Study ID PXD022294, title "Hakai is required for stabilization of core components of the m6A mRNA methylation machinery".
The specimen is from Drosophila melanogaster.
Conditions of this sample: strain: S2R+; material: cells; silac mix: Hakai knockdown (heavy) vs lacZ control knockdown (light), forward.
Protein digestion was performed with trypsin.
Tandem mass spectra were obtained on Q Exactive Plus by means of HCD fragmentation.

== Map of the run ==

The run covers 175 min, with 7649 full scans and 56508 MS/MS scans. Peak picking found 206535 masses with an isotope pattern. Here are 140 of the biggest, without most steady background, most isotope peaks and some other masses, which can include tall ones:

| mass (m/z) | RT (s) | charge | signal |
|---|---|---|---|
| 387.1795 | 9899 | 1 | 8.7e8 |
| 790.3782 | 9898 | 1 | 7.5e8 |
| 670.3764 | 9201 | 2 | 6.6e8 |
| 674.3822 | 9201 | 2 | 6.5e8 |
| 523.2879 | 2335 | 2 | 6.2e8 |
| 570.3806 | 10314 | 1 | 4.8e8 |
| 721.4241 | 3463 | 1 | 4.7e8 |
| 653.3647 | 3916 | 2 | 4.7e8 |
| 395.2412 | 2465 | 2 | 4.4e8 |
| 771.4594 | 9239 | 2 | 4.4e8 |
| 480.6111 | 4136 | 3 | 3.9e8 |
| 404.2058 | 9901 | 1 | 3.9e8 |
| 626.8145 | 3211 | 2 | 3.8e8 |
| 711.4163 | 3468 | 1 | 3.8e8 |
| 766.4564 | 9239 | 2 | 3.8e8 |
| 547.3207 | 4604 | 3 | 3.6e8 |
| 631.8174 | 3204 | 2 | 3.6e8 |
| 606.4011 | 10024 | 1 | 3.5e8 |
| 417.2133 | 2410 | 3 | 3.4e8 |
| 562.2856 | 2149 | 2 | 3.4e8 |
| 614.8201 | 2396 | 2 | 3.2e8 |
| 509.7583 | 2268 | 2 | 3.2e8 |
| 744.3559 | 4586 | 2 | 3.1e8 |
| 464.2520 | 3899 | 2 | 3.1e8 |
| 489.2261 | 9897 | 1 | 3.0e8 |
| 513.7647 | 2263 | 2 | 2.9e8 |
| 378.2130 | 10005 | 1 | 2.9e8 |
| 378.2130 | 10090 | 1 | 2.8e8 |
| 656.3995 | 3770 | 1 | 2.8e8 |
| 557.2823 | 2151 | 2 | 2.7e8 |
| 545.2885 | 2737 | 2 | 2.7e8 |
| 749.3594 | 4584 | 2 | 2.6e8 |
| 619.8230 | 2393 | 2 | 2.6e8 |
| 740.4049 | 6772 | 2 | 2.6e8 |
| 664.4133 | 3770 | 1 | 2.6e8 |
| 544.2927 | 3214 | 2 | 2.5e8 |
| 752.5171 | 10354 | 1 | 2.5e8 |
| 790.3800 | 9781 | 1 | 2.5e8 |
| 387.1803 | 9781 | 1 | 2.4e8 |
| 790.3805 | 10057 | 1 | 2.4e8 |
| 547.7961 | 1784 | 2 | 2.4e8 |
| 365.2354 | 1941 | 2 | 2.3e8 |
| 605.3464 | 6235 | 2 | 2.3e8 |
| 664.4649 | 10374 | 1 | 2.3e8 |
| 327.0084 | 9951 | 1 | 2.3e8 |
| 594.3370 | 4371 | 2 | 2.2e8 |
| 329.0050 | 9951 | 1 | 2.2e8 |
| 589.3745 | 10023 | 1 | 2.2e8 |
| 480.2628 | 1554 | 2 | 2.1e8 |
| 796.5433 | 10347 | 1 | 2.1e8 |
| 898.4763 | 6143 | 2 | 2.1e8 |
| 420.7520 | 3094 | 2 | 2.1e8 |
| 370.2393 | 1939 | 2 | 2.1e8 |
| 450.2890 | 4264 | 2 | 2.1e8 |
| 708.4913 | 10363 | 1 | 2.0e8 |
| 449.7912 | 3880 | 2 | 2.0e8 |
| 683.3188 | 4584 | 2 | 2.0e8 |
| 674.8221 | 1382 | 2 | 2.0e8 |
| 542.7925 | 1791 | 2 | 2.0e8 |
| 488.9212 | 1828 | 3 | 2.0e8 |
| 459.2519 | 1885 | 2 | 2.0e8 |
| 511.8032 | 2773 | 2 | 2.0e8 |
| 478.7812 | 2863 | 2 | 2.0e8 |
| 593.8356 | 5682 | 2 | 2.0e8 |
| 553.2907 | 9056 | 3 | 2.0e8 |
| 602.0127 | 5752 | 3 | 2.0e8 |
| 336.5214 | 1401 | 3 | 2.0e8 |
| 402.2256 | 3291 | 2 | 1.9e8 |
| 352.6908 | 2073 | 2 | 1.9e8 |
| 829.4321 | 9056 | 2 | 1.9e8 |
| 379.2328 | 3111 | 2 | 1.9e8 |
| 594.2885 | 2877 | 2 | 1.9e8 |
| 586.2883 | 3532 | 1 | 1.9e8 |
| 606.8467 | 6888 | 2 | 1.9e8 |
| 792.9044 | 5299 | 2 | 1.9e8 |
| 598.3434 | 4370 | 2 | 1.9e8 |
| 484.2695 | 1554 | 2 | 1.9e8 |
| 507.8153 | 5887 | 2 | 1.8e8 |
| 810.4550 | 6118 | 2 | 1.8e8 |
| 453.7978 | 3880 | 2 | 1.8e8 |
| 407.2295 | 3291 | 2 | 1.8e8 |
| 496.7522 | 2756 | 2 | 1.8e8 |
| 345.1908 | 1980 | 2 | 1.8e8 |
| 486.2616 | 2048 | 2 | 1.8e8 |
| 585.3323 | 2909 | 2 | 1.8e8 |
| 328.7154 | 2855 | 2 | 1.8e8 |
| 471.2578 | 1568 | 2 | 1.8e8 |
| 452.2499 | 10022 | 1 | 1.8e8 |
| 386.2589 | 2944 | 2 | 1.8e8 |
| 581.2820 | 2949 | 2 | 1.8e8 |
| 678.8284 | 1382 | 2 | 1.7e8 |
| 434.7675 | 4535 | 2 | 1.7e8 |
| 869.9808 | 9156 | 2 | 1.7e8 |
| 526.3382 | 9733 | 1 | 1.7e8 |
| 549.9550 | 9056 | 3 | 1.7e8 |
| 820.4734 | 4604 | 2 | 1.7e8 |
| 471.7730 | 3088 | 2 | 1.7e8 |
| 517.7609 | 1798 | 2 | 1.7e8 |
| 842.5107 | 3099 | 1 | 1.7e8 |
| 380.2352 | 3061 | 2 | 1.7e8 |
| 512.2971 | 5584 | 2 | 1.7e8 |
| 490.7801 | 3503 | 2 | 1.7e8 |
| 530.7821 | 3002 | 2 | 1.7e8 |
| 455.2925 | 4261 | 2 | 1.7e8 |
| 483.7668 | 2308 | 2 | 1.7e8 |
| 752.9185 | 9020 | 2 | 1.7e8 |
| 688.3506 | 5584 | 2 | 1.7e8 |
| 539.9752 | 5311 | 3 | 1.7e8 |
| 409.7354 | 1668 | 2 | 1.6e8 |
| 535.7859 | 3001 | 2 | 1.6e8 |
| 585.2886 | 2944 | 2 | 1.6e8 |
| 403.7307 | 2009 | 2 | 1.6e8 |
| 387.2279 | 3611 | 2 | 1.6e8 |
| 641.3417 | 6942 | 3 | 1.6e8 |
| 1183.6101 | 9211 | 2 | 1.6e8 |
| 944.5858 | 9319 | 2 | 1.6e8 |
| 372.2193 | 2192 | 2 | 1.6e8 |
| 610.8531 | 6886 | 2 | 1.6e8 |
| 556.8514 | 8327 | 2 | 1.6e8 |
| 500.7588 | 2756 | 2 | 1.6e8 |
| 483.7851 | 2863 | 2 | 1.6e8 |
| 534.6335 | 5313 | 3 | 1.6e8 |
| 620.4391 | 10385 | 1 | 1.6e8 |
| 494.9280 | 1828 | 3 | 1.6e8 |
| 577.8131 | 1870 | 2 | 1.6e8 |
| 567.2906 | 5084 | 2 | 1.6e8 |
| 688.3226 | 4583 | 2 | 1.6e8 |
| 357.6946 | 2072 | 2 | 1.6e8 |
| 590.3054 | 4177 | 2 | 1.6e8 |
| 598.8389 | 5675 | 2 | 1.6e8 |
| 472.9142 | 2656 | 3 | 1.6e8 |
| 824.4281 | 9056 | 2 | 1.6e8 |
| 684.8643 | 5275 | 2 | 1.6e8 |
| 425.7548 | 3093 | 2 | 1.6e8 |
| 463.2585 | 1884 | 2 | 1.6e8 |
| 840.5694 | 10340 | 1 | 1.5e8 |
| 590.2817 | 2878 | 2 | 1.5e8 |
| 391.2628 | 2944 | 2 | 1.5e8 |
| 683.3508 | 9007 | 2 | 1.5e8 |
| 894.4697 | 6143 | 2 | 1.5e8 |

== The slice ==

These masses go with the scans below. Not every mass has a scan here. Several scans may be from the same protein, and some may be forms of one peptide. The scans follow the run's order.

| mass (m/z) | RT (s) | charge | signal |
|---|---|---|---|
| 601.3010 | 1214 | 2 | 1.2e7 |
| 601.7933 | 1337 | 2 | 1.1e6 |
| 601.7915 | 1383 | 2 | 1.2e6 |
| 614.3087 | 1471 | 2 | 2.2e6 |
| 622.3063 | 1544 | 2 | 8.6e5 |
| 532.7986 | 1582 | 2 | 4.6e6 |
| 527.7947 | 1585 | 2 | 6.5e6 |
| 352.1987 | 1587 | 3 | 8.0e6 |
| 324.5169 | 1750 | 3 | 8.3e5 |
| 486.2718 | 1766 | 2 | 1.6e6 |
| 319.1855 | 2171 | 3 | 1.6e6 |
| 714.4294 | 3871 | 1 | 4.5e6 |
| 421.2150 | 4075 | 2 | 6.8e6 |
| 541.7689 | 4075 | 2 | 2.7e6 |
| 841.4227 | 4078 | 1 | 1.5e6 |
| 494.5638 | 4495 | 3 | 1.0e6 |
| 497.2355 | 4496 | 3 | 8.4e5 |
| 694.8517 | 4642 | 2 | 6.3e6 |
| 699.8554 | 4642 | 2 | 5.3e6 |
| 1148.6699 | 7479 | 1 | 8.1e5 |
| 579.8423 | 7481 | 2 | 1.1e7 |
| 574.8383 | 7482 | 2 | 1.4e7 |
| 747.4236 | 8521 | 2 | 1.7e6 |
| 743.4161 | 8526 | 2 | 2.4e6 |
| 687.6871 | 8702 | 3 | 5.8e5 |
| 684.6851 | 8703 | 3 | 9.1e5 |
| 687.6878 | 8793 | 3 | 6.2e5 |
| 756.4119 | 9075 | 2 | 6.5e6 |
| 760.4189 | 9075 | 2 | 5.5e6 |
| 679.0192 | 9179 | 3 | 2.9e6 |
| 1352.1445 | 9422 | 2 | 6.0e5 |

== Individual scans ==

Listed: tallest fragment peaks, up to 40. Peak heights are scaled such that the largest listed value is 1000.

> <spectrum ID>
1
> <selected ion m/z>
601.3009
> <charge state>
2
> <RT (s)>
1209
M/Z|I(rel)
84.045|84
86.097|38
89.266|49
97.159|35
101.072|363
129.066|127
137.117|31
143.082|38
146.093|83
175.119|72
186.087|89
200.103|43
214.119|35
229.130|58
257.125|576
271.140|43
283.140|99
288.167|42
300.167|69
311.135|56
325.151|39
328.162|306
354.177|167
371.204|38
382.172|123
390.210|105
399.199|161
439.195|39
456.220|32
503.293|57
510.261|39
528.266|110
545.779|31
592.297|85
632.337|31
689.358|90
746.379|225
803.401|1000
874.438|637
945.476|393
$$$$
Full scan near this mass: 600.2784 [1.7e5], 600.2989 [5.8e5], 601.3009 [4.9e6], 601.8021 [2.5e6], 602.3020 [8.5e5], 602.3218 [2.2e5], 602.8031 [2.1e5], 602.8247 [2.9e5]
Peptide call: AGQAAGGGELSQR (prob. 99%)
Source protein: Dymeclin (CG8230, Q7KNA0)
Labelled peaks: 175.12 (y1), 390.21 (y3), 503.29 (y4), 632.34 (y5), 689.36 (y6), 746.38 (y7), 803.40 (y8), 874.44 (y9), 945.48 (y10), 129.07 (b2), 257.13 (b3), 328.16 (b4), 399.20 (b5), 456.22 (b6), 528.27 (y11-H2O^2), 311.14 (b4-NH3), 382.17 (b5-NH3), 439.20 (b6-NH3), 101.07 (a2), 229.13 (a3), 300.17 (a4), 371.20 (a5), 592.30 (parent-H2O^2), 143.08 (internal AA), 186.09 (internal GQ), 200.10 (internal QA), 271.14 (internal QAA), 84.05 (imm. E-H2O), 86.10 (imm. L/I)

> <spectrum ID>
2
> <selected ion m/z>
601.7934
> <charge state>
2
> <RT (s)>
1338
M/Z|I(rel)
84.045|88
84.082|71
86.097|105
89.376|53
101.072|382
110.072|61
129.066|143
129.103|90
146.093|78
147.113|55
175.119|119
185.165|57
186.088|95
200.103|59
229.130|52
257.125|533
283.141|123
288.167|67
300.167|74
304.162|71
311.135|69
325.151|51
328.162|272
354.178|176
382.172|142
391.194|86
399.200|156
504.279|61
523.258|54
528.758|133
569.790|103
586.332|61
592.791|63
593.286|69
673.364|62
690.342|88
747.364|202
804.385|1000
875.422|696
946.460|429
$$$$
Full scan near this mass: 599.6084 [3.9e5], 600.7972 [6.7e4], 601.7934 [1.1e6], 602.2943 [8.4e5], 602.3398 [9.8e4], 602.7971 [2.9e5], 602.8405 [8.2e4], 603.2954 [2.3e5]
Compared with scan 1, the neutral mass is about 0.99 Da heavier. Recurring here: that scan's b2, b3, b4, b5 and y1. Shifted by that mass: that scan's y3 to 391.19, y4 to 504.28, y6 to 690.34, y7 to 747.36, y8 to 804.39.
Peptide call: AGQAAGGGELSQ[Deamidated]R (prob. 99%)
Source protein: Dymeclin (CG8230, Q7KNA0)
Labelled peaks: 175.12 (y1), 304.16 (y2), 391.19 (y3), 504.28 (y4), 690.34 (y6), 747.36 (y7), 804.39 (y8), 875.42 (y9), 946.46 (y10), 129.07 (b2), 257.13 (b3), 328.16 (b4), 399.20 (b5), 528.76 (y11-H2O^2), 311.14 (b4-NH3), 382.17 (b5-NH3), 101.07 (a2), 229.13 (a3), 300.17 (a4), 592.79 (parent-H2O^2), 186.09 (internal GQ), 200.10 (internal QA), 84.05 (imm. E-H2O), 86.10 (imm. L/I)

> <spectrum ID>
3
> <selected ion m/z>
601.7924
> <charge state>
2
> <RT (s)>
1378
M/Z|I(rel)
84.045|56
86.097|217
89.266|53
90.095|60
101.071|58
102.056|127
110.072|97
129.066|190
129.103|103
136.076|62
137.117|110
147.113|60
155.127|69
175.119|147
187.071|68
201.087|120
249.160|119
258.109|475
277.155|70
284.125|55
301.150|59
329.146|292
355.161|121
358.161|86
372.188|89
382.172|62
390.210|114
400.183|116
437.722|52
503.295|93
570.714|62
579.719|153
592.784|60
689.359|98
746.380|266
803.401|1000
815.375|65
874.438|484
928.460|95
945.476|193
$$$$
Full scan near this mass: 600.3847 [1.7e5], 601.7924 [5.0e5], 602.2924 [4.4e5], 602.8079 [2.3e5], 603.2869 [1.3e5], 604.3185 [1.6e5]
Relative to scan 1, this peptide measures about 0.98 Da heavier. The peaks in common include that scan's y1, y3, y4, y6, y7, y8, y9 and y10. Shifted by that mass: that scan's b3 to 258.11, b4 to 329.15, b5 to 400.18.
Peptide call: AGQ[Deamidated]AAGGGELSQR (prob. 98%)
Source protein: Dymeclin (CG8230, Q7KNA0)
Labelled peaks: 175.12 (y1), 390.21 (y3), 503.30 (y4), 689.36 (y6), 746.38 (y7), 803.40 (y8), 874.44 (y9), 437.72 (y9^2), 945.48 (y10), 129.07 (b2), 258.11 (b3), 329.15 (b4), 400.18 (b5), 382.17 (b5-H2O), 101.07 (a2), 301.15 (a4), 372.19 (a5), 592.78 (parent-H2O^2), 187.07 (internal GQ[Deamidated]), 201.09 (internal Q[Deamidated]A), 84.05 (imm. E-H2O), 86.10 (imm. L/I), 102.06 (imm. E)

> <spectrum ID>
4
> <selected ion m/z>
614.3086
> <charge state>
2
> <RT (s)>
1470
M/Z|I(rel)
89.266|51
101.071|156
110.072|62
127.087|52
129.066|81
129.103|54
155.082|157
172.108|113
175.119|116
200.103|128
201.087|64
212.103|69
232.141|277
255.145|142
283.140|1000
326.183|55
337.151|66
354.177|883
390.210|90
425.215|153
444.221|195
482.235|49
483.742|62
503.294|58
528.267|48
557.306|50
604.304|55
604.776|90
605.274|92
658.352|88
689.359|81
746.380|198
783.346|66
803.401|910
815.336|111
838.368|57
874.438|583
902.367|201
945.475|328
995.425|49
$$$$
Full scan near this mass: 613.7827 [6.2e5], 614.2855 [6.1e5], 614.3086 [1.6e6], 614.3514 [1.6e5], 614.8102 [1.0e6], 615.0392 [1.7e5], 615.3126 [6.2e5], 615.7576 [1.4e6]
Against scan 1, this peptide measures about 26.02 Da heavier. Shared peaks include scan 1's y1, y3, y4, y6, y7, y8, y9 and y10. Moved by the same mass: scan 1's b2 to 155.08, b3 to 283.14, b4 to 354.18, b5 to 425.22, b6 to 482.24.
Peptide call: [Delta:H(2)C(2)]-AGQAAGGGELSQR (prob. 90%)
Source protein: Dymeclin (CG8230, Q7KNA0)
Labelled peaks: 175.12 (y1), 390.21 (y3), 503.29 (y4), 689.36 (y6), 746.38 (y7), 803.40 (y8), 874.44 (y9), 945.48 (y10), 155.08 (b2), 283.14 (b3), 354.18 (b4), 425.22 (b5), 482.24 (b6), 528.27 (y11-H2O^2), 337.15 (b4-NH3), 127.09 (a2), 255.15 (a3), 326.18 (a4), 129.07 (internal AG), 172.11 (internal QA-CO), 200.10 (internal QA), 101.07 (imm. Q)

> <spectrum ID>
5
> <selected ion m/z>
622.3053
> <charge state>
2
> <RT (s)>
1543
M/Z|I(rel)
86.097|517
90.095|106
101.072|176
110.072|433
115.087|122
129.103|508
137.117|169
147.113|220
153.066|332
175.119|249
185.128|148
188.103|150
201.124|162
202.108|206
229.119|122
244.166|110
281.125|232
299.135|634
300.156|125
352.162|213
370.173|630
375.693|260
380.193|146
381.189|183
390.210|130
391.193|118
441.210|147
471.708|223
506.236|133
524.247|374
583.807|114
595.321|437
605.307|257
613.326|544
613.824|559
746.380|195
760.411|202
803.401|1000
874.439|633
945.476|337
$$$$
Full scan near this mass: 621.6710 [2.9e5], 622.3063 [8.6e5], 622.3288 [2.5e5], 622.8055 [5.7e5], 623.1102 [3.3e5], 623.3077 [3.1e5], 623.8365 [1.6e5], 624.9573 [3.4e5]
Against scan 1, this peptide measures about 42.01 Da heavier. Recurring here: that scan's y1, y3, y7, y8, y9 and y10. Moved by the same mass: that scan's b3 to 299.14, b4 to 370.17, b5 to 441.21.
Peptide call: [Acetyl]-AGQAAGGGELSQR (prob. 75%)
Source protein: Dymeclin (CG8230, Q7KNA0), if the peptide is right
Labelled peaks: 175.12 (y1), 390.21 (y3), 746.38 (y7), 803.40 (y8), 874.44 (y9), 945.48 (y10), 299.14 (b3), 370.17 (b4), 441.21 (b5), 153.07 (b2-H2O), 281.13 (b3-H2O), 352.16 (b4-H2O), 201.12 (internal LS), 300.16 (internal GEL), 86.10 (imm. L/I), 101.07 (imm. Q)

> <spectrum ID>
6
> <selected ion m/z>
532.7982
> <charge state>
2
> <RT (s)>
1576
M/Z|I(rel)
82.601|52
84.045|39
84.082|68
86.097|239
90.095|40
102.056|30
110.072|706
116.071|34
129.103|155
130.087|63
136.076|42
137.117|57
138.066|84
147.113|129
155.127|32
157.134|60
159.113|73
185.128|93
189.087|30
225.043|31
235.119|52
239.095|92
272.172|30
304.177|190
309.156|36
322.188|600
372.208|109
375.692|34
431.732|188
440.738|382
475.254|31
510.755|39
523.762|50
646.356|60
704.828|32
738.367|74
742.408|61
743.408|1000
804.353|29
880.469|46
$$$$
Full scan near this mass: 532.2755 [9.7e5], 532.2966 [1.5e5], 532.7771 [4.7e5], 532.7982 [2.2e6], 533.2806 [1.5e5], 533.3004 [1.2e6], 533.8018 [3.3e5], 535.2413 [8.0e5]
Peptide call: ALHPYVAQR[Label:13C(6)15N(4)] (prob. 95%)
Source protein: Dymeclin (CG8230, Q7KNA0)
Labelled peaks: 646.36 (y5), 743.41 (y6), 372.21 (y6^2), 185.13 (b2), 322.19 (b3), 880.47 (b8), 440.74 (b8^2), 304.18 (b3-H2O), 431.73 (b8-H2O^2), 157.13 (a2), 235.12 (internal HP), 84.05 (imm. Q-NH3), 86.10 (imm. L/I), 110.07 (imm. H), 136.08 (imm. Y)

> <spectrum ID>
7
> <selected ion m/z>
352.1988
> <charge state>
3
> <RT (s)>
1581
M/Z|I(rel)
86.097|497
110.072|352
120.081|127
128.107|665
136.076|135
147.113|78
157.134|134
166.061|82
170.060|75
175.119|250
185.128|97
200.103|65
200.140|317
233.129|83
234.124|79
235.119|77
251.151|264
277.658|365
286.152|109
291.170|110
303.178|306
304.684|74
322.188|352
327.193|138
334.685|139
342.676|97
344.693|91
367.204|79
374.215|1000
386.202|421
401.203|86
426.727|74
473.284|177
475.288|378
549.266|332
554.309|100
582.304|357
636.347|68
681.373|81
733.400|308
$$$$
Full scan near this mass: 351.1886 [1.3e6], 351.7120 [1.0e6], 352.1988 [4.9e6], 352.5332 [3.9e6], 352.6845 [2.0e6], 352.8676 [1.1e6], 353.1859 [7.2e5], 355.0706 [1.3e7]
Relative to scan 6, the neutral mass is about 10.01 Da lighter. Shared peaks include that scan's b2 and b3. Shifted by that mass, divided by the ion's charge: that scan's y5 to 636.35, y6 to 733.40, y6^2 to 367.20.
Peptide call: ALHPYVAQR (prob. 99%)
Source protein: Dymeclin (CG8230, Q7KNA0)
Labelled peaks: 175.12 (y1), 303.18 (y2), 374.22 (y3), 473.28 (y4), 636.35 (y5), 733.40 (y6), 367.20 (y6^2), 185.13 (b2), 322.19 (b3), 582.30 (b5), 681.37 (b6), 286.15 (y2-NH3), 157.13 (a2), 554.31 (a5), 200.10 (internal AQ), 235.12 (internal HP), 251.15 (internal LH), 86.10 (imm. L/I), 110.07 (imm. H), 136.08 (imm. Y)

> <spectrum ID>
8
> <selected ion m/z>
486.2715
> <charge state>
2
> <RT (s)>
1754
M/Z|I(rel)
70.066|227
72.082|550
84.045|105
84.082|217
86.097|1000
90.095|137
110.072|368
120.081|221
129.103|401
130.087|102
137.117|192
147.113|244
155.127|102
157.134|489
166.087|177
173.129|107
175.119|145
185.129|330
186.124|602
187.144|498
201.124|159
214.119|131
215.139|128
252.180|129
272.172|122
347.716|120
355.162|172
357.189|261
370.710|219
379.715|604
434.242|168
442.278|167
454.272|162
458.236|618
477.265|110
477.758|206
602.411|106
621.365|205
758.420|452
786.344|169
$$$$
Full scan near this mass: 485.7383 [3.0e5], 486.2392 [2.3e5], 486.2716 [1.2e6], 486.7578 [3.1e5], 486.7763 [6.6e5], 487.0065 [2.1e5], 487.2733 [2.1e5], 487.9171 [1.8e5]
Peptide call: NVHTIM[Oxidation]LK (prob. 90%)
Source protein: Dymeclin (CG8230, Q7KNA0)
Labelled peaks: 147.11 (y1), 621.37 (y5), 758.42 (y6), 379.72 (y6^2), 214.12 (b2), 129.10 (y1-H2O), 130.09 (y1-NH3), 347.72 (y6-CH4SO^2), 370.71 (y6-H2O^2), 186.12 (a2), 454.27 (parent-CH4SO^2), 477.27 (parent-H2O^2), 477.76 (parent-NH3^2), 187.14 (internal TI-CO), 215.14 (internal TI), 72.08 (imm. V), 84.08 (imm. K-NH3), 86.10 (imm. L/I), 110.07 (imm. H)

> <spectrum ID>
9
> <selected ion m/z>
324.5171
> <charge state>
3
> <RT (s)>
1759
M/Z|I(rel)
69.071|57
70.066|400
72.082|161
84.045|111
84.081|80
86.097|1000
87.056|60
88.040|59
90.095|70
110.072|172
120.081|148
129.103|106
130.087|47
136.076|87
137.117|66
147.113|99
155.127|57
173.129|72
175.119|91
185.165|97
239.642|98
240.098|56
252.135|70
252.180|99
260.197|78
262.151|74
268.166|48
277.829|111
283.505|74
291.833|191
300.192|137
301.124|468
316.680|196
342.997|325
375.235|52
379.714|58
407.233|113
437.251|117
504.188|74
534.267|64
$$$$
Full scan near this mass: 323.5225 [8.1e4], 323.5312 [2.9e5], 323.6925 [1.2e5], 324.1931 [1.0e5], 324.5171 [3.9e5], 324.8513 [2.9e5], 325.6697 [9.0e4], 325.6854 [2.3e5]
Peptide call: NVHTIM[Oxidation]LK (prob. 98%)
Source protein: Dymeclin (CG8230, Q7KNA0)
Labelled peaks: 147.11 (y1), 260.20 (y2), 407.23 (y3), 379.71 (y6^2), 129.10 (y1-H2O), 130.09 (y1-NH3), 87.06 (a1), 72.08 (imm. V), 84.08 (imm. K-NH3), 86.10 (imm. L/I), 110.07 (imm. H)

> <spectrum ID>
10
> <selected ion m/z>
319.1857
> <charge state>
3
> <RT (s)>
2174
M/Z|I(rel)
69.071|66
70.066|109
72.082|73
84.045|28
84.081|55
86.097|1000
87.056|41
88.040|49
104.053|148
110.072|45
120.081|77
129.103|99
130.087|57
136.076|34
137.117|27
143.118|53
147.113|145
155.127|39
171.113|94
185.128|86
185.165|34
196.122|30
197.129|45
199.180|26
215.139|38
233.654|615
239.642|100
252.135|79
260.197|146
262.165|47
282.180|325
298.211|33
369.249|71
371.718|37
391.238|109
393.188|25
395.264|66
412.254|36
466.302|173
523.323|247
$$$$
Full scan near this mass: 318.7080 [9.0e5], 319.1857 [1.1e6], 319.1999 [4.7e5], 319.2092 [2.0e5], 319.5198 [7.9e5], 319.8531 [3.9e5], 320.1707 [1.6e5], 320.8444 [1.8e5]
Relative to scan 9, this peptide measures about 15.99 Da lighter. Shared peaks include that scan's y1 and y2. Moved by the same mass, divided by the ion's charge: scan 9's y3 to 391.24, y6^2 to 371.72.
Peptide call: NVHTIMLK (prob. 95%)
Source protein: Dymeclin (CG8230, Q7KNA0)
Labelled peaks: 147.11 (y1), 260.20 (y2), 391.24 (y3), 196.12 (y3^2), 371.72 (y6^2), 129.10 (y1-H2O), 130.09 (y1-NH3), 87.06 (a1), 197.13 (internal TI-H2O), 215.14 (internal TI), 72.08 (imm. V), 84.08 (imm. K-NH3), 86.10 (imm. L/I), 104.05 (imm. M), 110.07 (imm. H)

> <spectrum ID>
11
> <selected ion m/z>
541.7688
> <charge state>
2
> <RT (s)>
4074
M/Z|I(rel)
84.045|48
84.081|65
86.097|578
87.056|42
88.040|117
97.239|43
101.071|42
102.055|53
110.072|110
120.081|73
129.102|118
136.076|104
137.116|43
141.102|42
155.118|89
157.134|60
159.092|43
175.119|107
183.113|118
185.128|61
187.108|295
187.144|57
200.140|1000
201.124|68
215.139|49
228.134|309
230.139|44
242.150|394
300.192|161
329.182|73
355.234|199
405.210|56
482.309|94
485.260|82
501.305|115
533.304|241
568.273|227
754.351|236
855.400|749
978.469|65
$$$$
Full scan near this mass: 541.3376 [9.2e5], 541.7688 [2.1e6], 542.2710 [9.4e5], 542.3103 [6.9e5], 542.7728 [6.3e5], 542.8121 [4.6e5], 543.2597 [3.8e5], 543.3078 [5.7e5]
Peptide call: NITWYTER (prob. 98%)
Source protein: Dymeclin (CG8230, Q7KNA0)
Labelled peaks: 175.12 (y1), 405.21 (y3), 568.27 (y4), 754.35 (y5), 855.40 (y6), 228.13 (b2), 329.18 (b3), 87.06 (a1), 200.14 (a2), 187.14 (internal IT-CO), 215.14 (internal IT), 84.05 (imm. E-H2O), 86.10 (imm. L/I), 102.06 (imm. E), 136.08 (imm. Y), 159.09 (imm. W)

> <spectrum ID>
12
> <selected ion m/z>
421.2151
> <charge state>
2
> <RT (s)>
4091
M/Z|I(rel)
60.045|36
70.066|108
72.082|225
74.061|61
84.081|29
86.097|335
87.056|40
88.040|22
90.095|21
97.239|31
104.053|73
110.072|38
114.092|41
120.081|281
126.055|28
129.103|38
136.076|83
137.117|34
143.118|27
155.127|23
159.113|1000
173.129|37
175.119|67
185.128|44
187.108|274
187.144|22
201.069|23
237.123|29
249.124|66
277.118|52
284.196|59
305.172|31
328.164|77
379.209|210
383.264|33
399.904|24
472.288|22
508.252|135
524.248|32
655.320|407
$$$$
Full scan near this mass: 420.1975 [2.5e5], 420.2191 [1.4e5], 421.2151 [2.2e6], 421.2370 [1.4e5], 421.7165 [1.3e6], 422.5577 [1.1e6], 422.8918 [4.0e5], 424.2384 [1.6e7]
Peptide call: SVFEGFR (prob. 90%)
Source protein: Dymeclin (CG8230, Q7KNA0)
Labelled peaks: 175.12 (y1), 379.21 (y3), 508.25 (y4), 655.32 (y5), 328.16 (y5^2), 187.11 (b2), 60.05 (a1), 159.11 (a2), 249.12 (internal FE-CO), 277.12 (internal FE), 72.08 (imm. V), 120.08 (imm. F)

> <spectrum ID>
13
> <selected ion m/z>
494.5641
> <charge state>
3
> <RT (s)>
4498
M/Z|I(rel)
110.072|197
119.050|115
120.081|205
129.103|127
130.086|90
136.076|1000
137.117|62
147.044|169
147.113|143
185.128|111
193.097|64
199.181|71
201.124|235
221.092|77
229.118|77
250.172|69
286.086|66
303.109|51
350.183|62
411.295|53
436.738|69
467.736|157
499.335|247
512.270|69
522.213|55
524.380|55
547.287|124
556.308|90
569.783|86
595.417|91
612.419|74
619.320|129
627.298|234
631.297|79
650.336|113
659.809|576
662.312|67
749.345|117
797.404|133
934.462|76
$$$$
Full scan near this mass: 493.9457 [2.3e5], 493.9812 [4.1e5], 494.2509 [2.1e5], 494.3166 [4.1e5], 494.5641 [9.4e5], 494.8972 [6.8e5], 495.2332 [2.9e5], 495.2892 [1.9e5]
Peptide call: YGC[Nethylmaleimide]VHFSSESIK (prob. 99%)
Source protein: Dymeclin (CG8230, Q7KNA0)
Labelled peaks: 147.11 (y1), 650.34 (y6), 797.40 (y7), 934.46 (y8), 467.74 (y8^2), 631.30 (y10^2), 659.81 (y11^2), 221.09 (b2), 129.10 (y1-H2O), 130.09 (y1-NH3), 193.10 (a2), 201.12 (internal SI), 286.09 (internal GC[Nethylmaleimide]), 522.21 (internal GC[Nethylmaleimide]VH), 110.07 (imm. H), 120.08 (imm. F), 136.08 (imm. Y)

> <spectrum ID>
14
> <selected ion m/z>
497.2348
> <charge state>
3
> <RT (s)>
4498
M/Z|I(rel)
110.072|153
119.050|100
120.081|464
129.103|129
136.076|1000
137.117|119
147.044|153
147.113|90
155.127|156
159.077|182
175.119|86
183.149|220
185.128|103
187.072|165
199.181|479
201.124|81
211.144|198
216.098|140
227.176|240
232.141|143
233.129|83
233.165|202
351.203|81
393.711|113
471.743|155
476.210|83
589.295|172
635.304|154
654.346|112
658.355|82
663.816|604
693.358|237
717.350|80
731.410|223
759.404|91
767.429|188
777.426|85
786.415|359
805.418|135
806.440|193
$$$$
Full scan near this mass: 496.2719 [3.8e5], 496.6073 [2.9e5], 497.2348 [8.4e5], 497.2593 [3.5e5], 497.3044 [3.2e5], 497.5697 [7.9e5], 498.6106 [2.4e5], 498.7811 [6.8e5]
Against scan 13, the neutral mass is about 8.01 Da heavier. Shifted by that mass, divided by the ion's charge: scan 13's y1 to 155.13, y6 to 658.36, y7 to 805.42, y8^2 to 471.74, y10^2 to 635.30.
Peptide call: YGC[Nethylmaleimide]VHFSSESIK[Label:13C(6)15N(2)] (prob. 99%)
Source protein: Dymeclin (CG8230, Q7KNA0)
Labelled peaks: 155.13 (y1), 658.36 (y6), 805.42 (y7), 471.74 (y8^2), 635.30 (y10^2), 663.82 (y11^2), 137.12 (y1-H2O), 110.07 (imm. H), 120.08 (imm. F), 136.08 (imm. Y)

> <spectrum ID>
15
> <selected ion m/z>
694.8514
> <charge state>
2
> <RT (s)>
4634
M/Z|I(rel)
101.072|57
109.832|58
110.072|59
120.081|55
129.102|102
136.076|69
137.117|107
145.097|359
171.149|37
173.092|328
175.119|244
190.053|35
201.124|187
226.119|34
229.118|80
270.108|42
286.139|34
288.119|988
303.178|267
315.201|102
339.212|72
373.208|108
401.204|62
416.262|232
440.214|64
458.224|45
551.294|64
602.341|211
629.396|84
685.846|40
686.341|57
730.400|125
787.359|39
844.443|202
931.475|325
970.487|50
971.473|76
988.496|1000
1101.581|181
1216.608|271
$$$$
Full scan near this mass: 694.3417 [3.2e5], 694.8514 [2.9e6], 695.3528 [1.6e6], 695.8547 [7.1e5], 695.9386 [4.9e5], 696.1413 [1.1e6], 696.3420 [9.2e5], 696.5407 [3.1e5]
Peptide call: TADLGSNQWLQR (prob. 99%)
Source protein: Dymeclin (CG8230, Q7KNA0)
Labelled peaks: 175.12 (y1), 303.18 (y2), 416.26 (y3), 602.34 (y4), 730.40 (y5), 844.44 (y6), 931.48 (y7), 988.50 (y8), 1101.58 (y9), 551.29 (y9^2), 1216.61 (y10), 173.09 (b2), 288.12 (b3), 401.20 (b4), 458.22 (b5), 787.36 (b8), 970.49 (y8-H2O), 971.47 (y8-NH3), 270.11 (b3-H2O), 440.21 (b5-H2O), 145.10 (a2), 373.21 (a4), 685.85 (parent-H2O^2), 686.34 (parent-NH3^2), 201.12 (internal DL-CO), 229.12 (internal DL), 286.14 (internal DLG), 101.07 (imm. Q)

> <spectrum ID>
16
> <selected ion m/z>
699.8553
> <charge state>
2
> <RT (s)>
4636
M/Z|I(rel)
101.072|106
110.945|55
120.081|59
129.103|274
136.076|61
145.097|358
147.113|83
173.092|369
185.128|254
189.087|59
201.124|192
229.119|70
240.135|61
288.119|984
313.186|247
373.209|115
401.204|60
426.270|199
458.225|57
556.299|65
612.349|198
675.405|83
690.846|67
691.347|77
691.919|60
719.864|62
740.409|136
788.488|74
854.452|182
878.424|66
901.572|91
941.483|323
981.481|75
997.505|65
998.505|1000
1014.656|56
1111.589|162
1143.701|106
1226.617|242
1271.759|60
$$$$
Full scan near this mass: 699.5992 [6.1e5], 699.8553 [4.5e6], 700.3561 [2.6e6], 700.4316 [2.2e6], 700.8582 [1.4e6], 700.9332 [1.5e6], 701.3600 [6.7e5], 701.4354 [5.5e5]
Against scan 15, this peptide measures about 10.01 Da heavier. Shared peaks include that scan's b2, b3, b4 and b5. Shifted by that mass: that scan's y1 to 185.13, y2 to 313.19, y3 to 426.27, y4 to 612.35, y5 to 740.41.
Peptide call: TADLGSNQWLQR[Label:13C(6)15N(4)] (prob. 99%)
Source protein: Dymeclin (CG8230, Q7KNA0)
Labelled peaks: 185.13 (y1), 313.19 (y2), 426.27 (y3), 612.35 (y4), 740.41 (y5), 854.45 (y6), 941.48 (y7), 998.51 (y8), 1111.59 (y9), 556.30 (y9^2), 1226.62 (y10), 173.09 (b2), 288.12 (b3), 401.20 (b4), 458.23 (b5), 981.48 (y8-NH3), 145.10 (a2), 373.21 (a4), 690.85 (parent-H2O^2), 691.35 (parent-NH3^2), 201.12 (internal DL-CO), 229.12 (internal DL), 101.07 (imm. Q)

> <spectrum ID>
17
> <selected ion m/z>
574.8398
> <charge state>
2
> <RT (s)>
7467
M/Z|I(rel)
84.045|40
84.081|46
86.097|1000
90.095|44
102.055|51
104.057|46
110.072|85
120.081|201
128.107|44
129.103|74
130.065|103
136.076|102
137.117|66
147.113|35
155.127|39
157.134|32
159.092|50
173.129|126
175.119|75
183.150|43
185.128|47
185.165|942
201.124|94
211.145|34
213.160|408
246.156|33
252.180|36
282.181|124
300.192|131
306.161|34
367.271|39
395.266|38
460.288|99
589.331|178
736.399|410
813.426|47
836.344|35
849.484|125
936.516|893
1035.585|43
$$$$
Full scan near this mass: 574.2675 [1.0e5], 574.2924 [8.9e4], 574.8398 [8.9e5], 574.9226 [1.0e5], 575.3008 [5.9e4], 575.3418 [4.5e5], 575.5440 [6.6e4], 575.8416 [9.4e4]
Peptide call: LVSLFETLAR (prob. 99%)
Source protein: Dymeclin (CG8230, Q7KNA0)
Labelled peaks: 175.12 (y1), 246.16 (y2), 460.29 (y4), 589.33 (y5), 736.40 (y6), 849.48 (y7), 936.52 (y8), 1035.59 (y9), 213.16 (b2), 300.19 (b3), 282.18 (b3-H2O), 395.27 (b4-H2O), 185.17 (a2), 157.13 (internal LA-CO), 173.13 (internal SL-CO), 185.13 (internal LA), 201.12 (internal SL), 84.05 (imm. E-H2O), 86.10 (imm. L/I), 102.06 (imm. E), 120.08 (imm. F)

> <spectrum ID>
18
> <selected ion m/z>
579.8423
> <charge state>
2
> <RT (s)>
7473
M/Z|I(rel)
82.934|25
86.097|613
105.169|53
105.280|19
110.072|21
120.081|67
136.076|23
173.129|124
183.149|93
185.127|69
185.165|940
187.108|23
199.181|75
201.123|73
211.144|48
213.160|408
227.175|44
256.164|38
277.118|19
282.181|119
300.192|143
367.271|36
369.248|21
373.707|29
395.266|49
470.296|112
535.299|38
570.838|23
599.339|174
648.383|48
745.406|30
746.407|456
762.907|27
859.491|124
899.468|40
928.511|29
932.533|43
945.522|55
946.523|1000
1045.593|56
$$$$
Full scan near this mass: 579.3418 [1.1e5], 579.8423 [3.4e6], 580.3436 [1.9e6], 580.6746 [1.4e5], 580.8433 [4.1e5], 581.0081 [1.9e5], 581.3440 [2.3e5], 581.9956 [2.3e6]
Relative to scan 17, this peptide measures about 10.01 Da heavier. The peaks in common include that scan's b2 and b3. Moved by the same mass: that scan's y1 to 185.13, y2 to 256.16, y4 to 470.30, y5 to 599.34, y6 to 746.41.
Peptide call: LVSLFETLAR[Label:13C(6)15N(4)] (prob. 99%)
Source protein: Dymeclin (CG8230, Q7KNA0)
Labelled peaks: 185.13 (y1), 256.16 (y2), 369.25 (y3), 470.30 (y4), 599.34 (y5), 746.41 (y6), 373.71 (y6^2), 859.49 (y7), 946.52 (y8), 1045.59 (y9), 213.16 (b2), 300.19 (b3), 928.51 (y8-H2O), 282.18 (b3-H2O), 395.27 (b4-H2O), 185.17 (a2), 570.84 (parent-H2O^2), 173.13 (internal SL-CO), 187.11 (internal VS), 201.12 (internal SL), 277.12 (internal FE), 86.10 (imm. L/I), 120.08 (imm. F)

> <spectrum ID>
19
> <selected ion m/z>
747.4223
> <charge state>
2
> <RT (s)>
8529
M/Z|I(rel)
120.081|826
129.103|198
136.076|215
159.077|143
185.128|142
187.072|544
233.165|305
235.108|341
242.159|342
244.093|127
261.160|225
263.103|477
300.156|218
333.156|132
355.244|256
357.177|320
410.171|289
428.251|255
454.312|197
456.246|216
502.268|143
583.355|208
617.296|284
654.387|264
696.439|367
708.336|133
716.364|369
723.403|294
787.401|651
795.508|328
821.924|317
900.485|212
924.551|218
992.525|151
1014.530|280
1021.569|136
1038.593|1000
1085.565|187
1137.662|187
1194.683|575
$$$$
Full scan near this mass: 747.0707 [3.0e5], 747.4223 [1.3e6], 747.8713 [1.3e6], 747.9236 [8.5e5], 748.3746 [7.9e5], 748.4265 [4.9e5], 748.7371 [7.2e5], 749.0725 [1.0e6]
Peptide call: GELGVNEVLEVISK[Label:13C(6)15N(2)] (prob. 99%)
Source protein: Dymeclin (CG8230, Q7KNA0)
Labelled peaks: 242.16 (y2), 355.24 (y3), 454.31 (y4), 583.36 (y5), 696.44 (y6), 795.51 (y7), 924.55 (y8), 1038.59 (y9), 1137.66 (y10), 1194.68 (y11), 654.39 (y12^2), 187.07 (b2), 300.16 (b3), 357.18 (b4), 456.25 (b5), 1021.57 (y9-NH3), 159.08 (a2), 428.25 (a5), 244.09 (internal NE)

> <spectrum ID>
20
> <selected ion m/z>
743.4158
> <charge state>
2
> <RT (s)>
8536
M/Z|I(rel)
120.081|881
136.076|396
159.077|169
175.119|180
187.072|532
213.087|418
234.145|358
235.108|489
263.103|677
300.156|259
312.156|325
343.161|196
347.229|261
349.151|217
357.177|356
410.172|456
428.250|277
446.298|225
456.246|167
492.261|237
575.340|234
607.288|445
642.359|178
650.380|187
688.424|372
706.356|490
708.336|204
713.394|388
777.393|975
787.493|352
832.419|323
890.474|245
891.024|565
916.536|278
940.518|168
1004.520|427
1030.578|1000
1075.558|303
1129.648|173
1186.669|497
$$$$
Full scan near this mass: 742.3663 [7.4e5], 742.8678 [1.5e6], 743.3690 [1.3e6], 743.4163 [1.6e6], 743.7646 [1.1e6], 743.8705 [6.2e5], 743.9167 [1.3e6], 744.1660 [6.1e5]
Against scan 19, this peptide measures about 8.01 Da lighter. Shared peaks include that scan's b2, b3, b4 and b5. Shifted by that mass: scan 19's y2 to 234.15, y3 to 347.23, y4 to 446.30, y5 to 575.34, y6 to 688.42.
Peptide call: GELGVNEVLEVISK (prob. 99%)
Source protein: Dymeclin (CG8230, Q7KNA0)
Labelled peaks: 234.15 (y2), 347.23 (y3), 446.30 (y4), 575.34 (y5), 688.42 (y6), 787.49 (y7), 916.54 (y8), 1030.58 (y9), 1129.65 (y10), 1186.67 (y11), 650.38 (y12^2), 187.07 (b2), 300.16 (b3), 357.18 (b4), 456.25 (b5), 159.08 (a2), 428.25 (a5), 343.16 (internal VNE)
Likely co-fragmented peptide: DFFANLAVDAVM[Oxidation]R [z=2] - 175.12 (y1), 263.10 (b2), 410.17 (b3), 492.26 (y4), 607.29 (y5), 706.36 (y6), 708.34 (b6), 777.39 (y7), 890.47 (y8), 1004.52 (y9), 1075.56 (y10)

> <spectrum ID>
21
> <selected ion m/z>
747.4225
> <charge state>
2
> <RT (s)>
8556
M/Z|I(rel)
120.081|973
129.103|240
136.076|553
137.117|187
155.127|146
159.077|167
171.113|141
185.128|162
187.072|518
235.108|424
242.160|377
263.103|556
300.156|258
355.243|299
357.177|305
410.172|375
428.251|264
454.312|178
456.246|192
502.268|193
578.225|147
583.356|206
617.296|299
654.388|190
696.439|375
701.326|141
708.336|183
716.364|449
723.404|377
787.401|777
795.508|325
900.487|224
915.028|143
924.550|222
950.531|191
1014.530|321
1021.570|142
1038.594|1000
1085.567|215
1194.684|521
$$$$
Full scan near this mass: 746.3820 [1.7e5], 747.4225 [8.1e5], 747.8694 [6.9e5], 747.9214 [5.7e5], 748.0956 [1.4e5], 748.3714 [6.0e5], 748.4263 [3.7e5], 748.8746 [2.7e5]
The same precursor as scan 19 and at about the same time. Shared peaks include scan 19's y4, y5, y6, y7, y8, y9, y11 and y12^2.
Peptide call: GELGVNEVLEVISK[Label:13C(6)15N(2)] (prob. 99%)
Source protein: Dymeclin (CG8230, Q7KNA0)
Labelled peaks: 155.13 (y1), 242.16 (y2), 355.24 (y3), 454.31 (y4), 583.36 (y5), 696.44 (y6), 795.51 (y7), 924.55 (y8), 1038.59 (y9), 1194.68 (y11), 654.39 (y12^2), 187.07 (b2), 300.16 (b3), 357.18 (b4), 456.25 (b5), 137.12 (y1-H2O), 1021.57 (y9-NH3), 159.08 (a2), 428.25 (a5), 171.11 (internal LG)

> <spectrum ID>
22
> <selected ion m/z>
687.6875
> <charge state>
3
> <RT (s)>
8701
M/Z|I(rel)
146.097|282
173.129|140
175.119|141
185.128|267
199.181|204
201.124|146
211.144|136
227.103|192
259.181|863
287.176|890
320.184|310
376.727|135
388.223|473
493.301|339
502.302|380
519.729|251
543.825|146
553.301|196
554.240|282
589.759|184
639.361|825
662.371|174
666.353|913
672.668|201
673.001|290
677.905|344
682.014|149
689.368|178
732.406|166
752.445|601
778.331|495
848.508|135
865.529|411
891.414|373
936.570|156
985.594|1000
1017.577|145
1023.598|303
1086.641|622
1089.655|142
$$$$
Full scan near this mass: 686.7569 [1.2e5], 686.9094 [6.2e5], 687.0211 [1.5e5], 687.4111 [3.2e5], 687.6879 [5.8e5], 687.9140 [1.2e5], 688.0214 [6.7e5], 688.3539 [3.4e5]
Peptide call: C[Nethylmaleimide]QHANVLM[Oxidation]SALLHFVAR[Label:13C(6)15N(4)] (prob. 99%)
Source protein: Dymeclin (CG8230, Q7KNA0)
Labelled peaks: 185.13 (y1), 502.30 (y4), 639.36 (y5), 320.18 (y5^2), 752.45 (y6), 376.73 (y6^2), 865.53 (y7), 936.57 (y8), 1023.60 (y9), 778.33 (b6), 891.41 (b7), 519.73 (b8^2), 848.51 (y7-NH3), 554.24 (b9-H2O^2), 589.76 (b10-H2O^2), 666.35 (parent-CH4SO^3), 682.01 (parent-NH3^3)

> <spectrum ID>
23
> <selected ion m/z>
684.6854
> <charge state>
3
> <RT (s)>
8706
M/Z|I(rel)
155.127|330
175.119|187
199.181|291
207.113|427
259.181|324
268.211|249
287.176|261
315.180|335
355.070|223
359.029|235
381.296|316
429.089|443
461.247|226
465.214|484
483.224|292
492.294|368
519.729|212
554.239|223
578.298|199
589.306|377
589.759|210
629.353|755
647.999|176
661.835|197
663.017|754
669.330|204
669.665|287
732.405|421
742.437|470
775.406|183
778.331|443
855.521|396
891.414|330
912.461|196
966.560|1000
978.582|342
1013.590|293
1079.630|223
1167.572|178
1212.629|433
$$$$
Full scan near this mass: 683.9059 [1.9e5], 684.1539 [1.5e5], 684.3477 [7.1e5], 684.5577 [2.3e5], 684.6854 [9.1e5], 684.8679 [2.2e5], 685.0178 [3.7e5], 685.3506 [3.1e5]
Peptide call: C[Nethylmaleimide]QHANVLM[Oxidation]SALLHFVAR picked at isotope +1 (prob. 99%)
Source protein: Dymeclin (CG8230, Q7KNA0)
Labelled peaks: 175.12 (y1), 492.29 (y4), 629.35 (y5), 315.18 (y5^2), 742.44 (y6), 855.52 (y7), 1013.59 (y9), 778.33 (b6), 891.41 (b7), 519.73 (b8^2), 554.24 (b9-H2O^2), 589.76 (b10-H2O^2), 663.02 (parent-CH4SO^3)

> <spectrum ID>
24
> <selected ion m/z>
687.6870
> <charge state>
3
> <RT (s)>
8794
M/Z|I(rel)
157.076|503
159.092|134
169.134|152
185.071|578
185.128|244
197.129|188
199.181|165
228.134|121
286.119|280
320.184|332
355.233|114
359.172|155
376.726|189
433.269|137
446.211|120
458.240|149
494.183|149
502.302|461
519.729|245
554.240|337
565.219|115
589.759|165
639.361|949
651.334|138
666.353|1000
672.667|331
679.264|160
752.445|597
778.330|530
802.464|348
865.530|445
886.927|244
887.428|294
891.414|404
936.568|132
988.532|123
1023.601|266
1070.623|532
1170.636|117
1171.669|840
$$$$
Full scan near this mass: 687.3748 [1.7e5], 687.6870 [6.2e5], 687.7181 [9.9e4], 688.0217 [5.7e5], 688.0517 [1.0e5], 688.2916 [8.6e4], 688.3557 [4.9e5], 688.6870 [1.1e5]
The same precursor as scan 22, but 2 min later. Shared peaks include scan 22's y4, y5, y5^2, y6, y6^2, y7, y8 and y9.
Peptide call: C[Nethylmaleimide]QHANVLM[Oxidation]SALLHFVAR[Label:13C(6)15N(4)] (prob. 99%)
Source protein: Dymeclin (CG8230, Q7KNA0)
Labelled peaks: 185.13 (y1), 355.23 (y3), 502.30 (y4), 639.36 (y5), 320.18 (y5^2), 752.45 (y6), 376.73 (y6^2), 865.53 (y7), 433.27 (y7^2), 936.57 (y8), 1023.60 (y9), 1170.64 (y10), 494.18 (b3), 565.22 (b4), 679.26 (b5), 778.33 (b6), 891.41 (b7), 446.21 (b7^2), 519.73 (b8^2), 554.24 (b9-H2O^2), 589.76 (b10-H2O^2), 666.35 (parent-CH4SO^3)

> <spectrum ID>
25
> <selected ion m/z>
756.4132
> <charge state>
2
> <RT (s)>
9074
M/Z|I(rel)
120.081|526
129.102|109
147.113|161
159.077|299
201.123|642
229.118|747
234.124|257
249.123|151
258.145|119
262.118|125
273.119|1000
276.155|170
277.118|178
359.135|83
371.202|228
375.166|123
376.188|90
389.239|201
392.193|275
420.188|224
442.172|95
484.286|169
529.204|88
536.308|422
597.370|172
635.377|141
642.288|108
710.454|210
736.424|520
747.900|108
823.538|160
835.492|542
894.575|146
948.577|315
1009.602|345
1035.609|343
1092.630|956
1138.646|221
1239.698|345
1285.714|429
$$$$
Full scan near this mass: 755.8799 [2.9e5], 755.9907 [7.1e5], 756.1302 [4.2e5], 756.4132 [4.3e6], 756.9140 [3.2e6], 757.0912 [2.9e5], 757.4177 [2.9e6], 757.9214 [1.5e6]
Peptide call: TGNFGSLVTVFLEK (prob. 99%)
Source protein: Dymeclin (CG8230, Q7KNA0)
Labelled peaks: 147.11 (y1), 276.16 (y2), 389.24 (y3), 536.31 (y4), 635.38 (y5), 736.42 (y6), 835.49 (y7), 948.58 (y8), 1035.61 (y9), 1092.63 (y10), 1239.70 (y11), 159.08 (b2), 273.12 (b3), 420.19 (b4), 129.10 (y1-H2O), 258.15 (y2-H2O), 392.19 (a4), 747.90 (parent-NH3^2), 201.12 (internal SL), 234.12 (internal NF-CO), 262.12 (internal NF), 120.08 (imm. F)

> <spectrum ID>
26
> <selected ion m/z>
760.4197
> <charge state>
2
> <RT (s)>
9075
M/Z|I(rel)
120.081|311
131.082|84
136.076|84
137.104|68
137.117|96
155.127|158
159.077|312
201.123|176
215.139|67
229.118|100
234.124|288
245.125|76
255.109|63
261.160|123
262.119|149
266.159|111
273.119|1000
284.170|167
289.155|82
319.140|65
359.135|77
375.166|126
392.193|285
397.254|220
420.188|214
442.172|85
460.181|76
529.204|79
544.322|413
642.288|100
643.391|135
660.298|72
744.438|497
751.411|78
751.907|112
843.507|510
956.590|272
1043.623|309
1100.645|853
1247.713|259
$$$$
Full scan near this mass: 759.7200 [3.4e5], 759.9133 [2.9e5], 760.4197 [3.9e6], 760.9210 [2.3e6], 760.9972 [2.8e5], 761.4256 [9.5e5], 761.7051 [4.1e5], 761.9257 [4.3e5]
Relative to scan 25, this peptide measures about 8.01 Da heavier. Shared peaks include scan 25's b2, b3 and b4. Shifted by that mass: that scan's y1 to 155.13, y2 to 284.17, y3 to 397.25, y4 to 544.32, y5 to 643.39.
Peptide call: TGNFGSLVTVFLEK[Label:13C(6)15N(2)] (prob. 99%)
Source protein: Dymeclin (CG8230, Q7KNA0)
Labelled peaks: 155.13 (y1), 284.17 (y2), 397.25 (y3), 544.32 (y4), 643.39 (y5), 744.44 (y6), 843.51 (y7), 956.59 (y8), 1043.62 (y9), 1100.65 (y10), 1247.71 (y11), 159.08 (b2), 273.12 (b3), 420.19 (b4), 137.12 (y1-H2O), 266.16 (y2-H2O), 255.11 (b3-H2O), 460.18 (b5-NH3), 660.30 (b7-NH3), 131.08 (a2), 245.13 (a3), 392.19 (a4), 751.41 (parent-H2O^2), 751.91 (parent-NH3^2), 201.12 (internal SL), 234.12 (internal NF-CO), 261.16 (internal FL), 262.12 (internal NF), 319.14 (internal GNF), 120.08 (imm. F)

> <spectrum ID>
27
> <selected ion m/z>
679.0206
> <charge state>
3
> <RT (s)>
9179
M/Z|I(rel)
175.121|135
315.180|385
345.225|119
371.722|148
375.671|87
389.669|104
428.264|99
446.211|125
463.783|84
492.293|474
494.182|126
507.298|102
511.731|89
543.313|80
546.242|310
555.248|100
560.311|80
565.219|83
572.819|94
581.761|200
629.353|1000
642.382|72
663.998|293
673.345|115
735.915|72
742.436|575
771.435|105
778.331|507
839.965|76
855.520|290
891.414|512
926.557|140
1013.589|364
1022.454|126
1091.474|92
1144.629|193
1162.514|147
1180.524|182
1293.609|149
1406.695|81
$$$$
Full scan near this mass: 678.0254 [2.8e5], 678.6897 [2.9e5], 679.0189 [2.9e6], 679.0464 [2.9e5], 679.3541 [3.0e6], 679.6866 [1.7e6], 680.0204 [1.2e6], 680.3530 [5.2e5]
Compared with scan 24, the neutral mass is about 26.00 Da lighter. The peaks in common include that scan's b3, b4, b6, b7 and b7^2. Moved by the same mass: that scan's y10 to 1144.63.
Peptide call: C[Nethylmaleimide]QHANVLMSALLHFVAR (prob. 99%)
Source protein: Dymeclin (CG8230, Q7KNA0)
Labelled peaks: 175.12 (y1), 345.23 (y3), 492.29 (y4), 629.35 (y5), 315.18 (y5^2), 742.44 (y6), 371.72 (y6^2), 855.52 (y7), 428.26 (y7^2), 926.56 (y8), 463.78 (y8^2), 1013.59 (y9), 507.30 (y9^2), 1144.63 (y10), 572.82 (y10^2), 735.92 (y13^2), 771.44 (y14^2), 839.97 (y15^2), 560.31 (y15^3), 494.18 (b3), 565.22 (b4), 778.33 (b6), 389.67 (b6^2), 891.41 (b7), 446.21 (b7^2), 1022.45 (b8), 511.73 (b8^2), 555.25 (b9^2), 1180.52 (b10), 1293.61 (b11), 1406.70 (b12), 1091.47 (b9-H2O), 546.24 (b9-H2O^2), 1162.51 (b10-H2O), 581.76 (b10-H2O^2), 673.35 (parent-NH3^3)

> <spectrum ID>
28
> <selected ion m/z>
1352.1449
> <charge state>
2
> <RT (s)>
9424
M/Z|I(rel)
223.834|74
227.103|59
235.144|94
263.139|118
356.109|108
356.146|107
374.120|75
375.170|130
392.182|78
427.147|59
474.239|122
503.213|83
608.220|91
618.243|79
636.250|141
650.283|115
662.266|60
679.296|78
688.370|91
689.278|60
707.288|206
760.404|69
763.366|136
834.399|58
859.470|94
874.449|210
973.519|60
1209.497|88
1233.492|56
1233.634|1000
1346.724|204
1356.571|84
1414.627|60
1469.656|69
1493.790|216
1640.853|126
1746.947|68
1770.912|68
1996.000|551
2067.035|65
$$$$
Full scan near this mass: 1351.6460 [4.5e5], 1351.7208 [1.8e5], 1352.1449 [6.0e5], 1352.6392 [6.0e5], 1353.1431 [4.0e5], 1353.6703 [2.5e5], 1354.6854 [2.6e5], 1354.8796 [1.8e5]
Peptide call: YVEEDAPEEFFIPYVWTLVC[Nethylmaleimide]K picked at isotope +1 (prob. 99%)
Source protein: Dymeclin (CG8230, Q7KNA0)
Labelled peaks: 375.17 (y2), 474.24 (y3), 688.37 (y5), 874.45 (y6), 973.52 (y7), 1233.63 (y9), 1346.72 (y10), 1493.79 (y11), 1640.85 (y12), 1996.00 (y15), 2067.04 (y16), 263.14 (b2), 392.18 (b3), 636.25 (b5), 707.29 (b6), 1209.50 (b10), 1356.57 (b11), 1469.66 (b12), 503.21 (b4-H2O), 618.24 (b5-H2O), 689.28 (b6-H2O), 235.14 (a2), 679.30 (a6), 227.10 (internal PE), 356.11 (internal EED-H2O), 356.15 (internal PEE), 374.12 (internal EED), 650.28 (internal PEEFF), 760.40 (internal PYVWTL), 763.37 (internal PEEFFI)

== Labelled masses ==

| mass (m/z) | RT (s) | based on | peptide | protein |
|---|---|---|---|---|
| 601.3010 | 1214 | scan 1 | AGQAAGGGELSQR | CG8230 |
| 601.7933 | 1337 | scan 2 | AGQAAGGGELSQ[Deamidated]R | CG8230 |
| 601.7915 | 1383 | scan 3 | AGQ[Deamidated]AAGGGELSQR | CG8230 |
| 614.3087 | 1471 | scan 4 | [Delta:H(2)C(2)]-AGQAAGGGELSQR | CG8230 |
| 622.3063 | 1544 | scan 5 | [Acetyl]-AGQAAGGGELSQR (uncertain) | CG8230, if the peptide is right |
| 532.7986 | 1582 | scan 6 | ALHPYVAQR[Label:13C(6)15N(4)] | CG8230 |
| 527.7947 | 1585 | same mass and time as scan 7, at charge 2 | ALHPYVAQR | CG8230 |
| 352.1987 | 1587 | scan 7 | ALHPYVAQR | CG8230 |
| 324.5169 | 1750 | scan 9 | NVHTIM[Oxidation]LK | CG8230 |
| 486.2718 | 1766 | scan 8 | NVHTIM[Oxidation]LK | CG8230 |
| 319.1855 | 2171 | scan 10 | NVHTIMLK | CG8230 |
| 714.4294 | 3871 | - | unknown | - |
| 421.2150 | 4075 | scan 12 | SVFEGFR | CG8230 |
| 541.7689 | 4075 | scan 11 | NITWYTER | CG8230 |
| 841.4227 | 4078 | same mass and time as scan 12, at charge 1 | SVFEGFR | CG8230 |
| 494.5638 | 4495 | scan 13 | YGC[Nethylmaleimide]VHFSSESIK | CG8230 |
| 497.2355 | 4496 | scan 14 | YGC[Nethylmaleimide]VHFSSESIK[Label:13C(6)15N(2)] | CG8230 |
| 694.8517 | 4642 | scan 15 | TADLGSNQWLQR | CG8230 |
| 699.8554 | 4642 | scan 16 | TADLGSNQWLQR[Label:13C(6)15N(4)] | CG8230 |
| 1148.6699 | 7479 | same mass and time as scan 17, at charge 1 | LVSLFETLAR | CG8230 |
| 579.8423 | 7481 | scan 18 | LVSLFETLAR[Label:13C(6)15N(4)] | CG8230 |
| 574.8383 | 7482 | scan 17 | LVSLFETLAR | CG8230 |
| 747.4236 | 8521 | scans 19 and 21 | GELGVNEVLEVISK[Label:13C(6)15N(2)] | CG8230 |
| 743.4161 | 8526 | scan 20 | GELGVNEVLEVISK | CG8230 |
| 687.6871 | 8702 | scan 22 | C[Nethylmaleimide]QHANVLM[Oxidation]SALLHFVAR[Label:13C(6)15N(4)] | CG8230 |
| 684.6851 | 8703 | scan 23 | C[Nethylmaleimide]QHANVLM[Oxidation]SALLHFVAR picked at isotope +1 | CG8230 |
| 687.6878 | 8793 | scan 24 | C[Nethylmaleimide]QHANVLM[Oxidation]SALLHFVAR[Label:13C(6)15N(4)] | CG8230 |
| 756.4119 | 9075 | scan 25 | TGNFGSLVTVFLEK | CG8230 |
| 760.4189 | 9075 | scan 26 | TGNFGSLVTVFLEK[Label:13C(6)15N(2)] | CG8230 |
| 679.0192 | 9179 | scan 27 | C[Nethylmaleimide]QHANVLMSALLHFVAR | CG8230 |
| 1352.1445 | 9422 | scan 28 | YVEEDAPEEFFIPYVWTLVC[Nethylmaleimide]K picked at isotope +1 | CG8230 |

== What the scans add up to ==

- Scans 1, 2, 3, 4, 6, 7, 8, 9, 10, 11, 12, 13, 14, 15, 16, 17, 18, 19, 20, 21, 22, 23, 24, 25, 26, 27 and 28: 12 peptides of Dymeclin (CG8230, Q7KNA0). These scans cover residues 8-19, 72-85, 236-252, 292-304, 439-454, 502-520, 589-595, 626-639 and 659-691 of its 699 residues. Scan 5 may belong here too.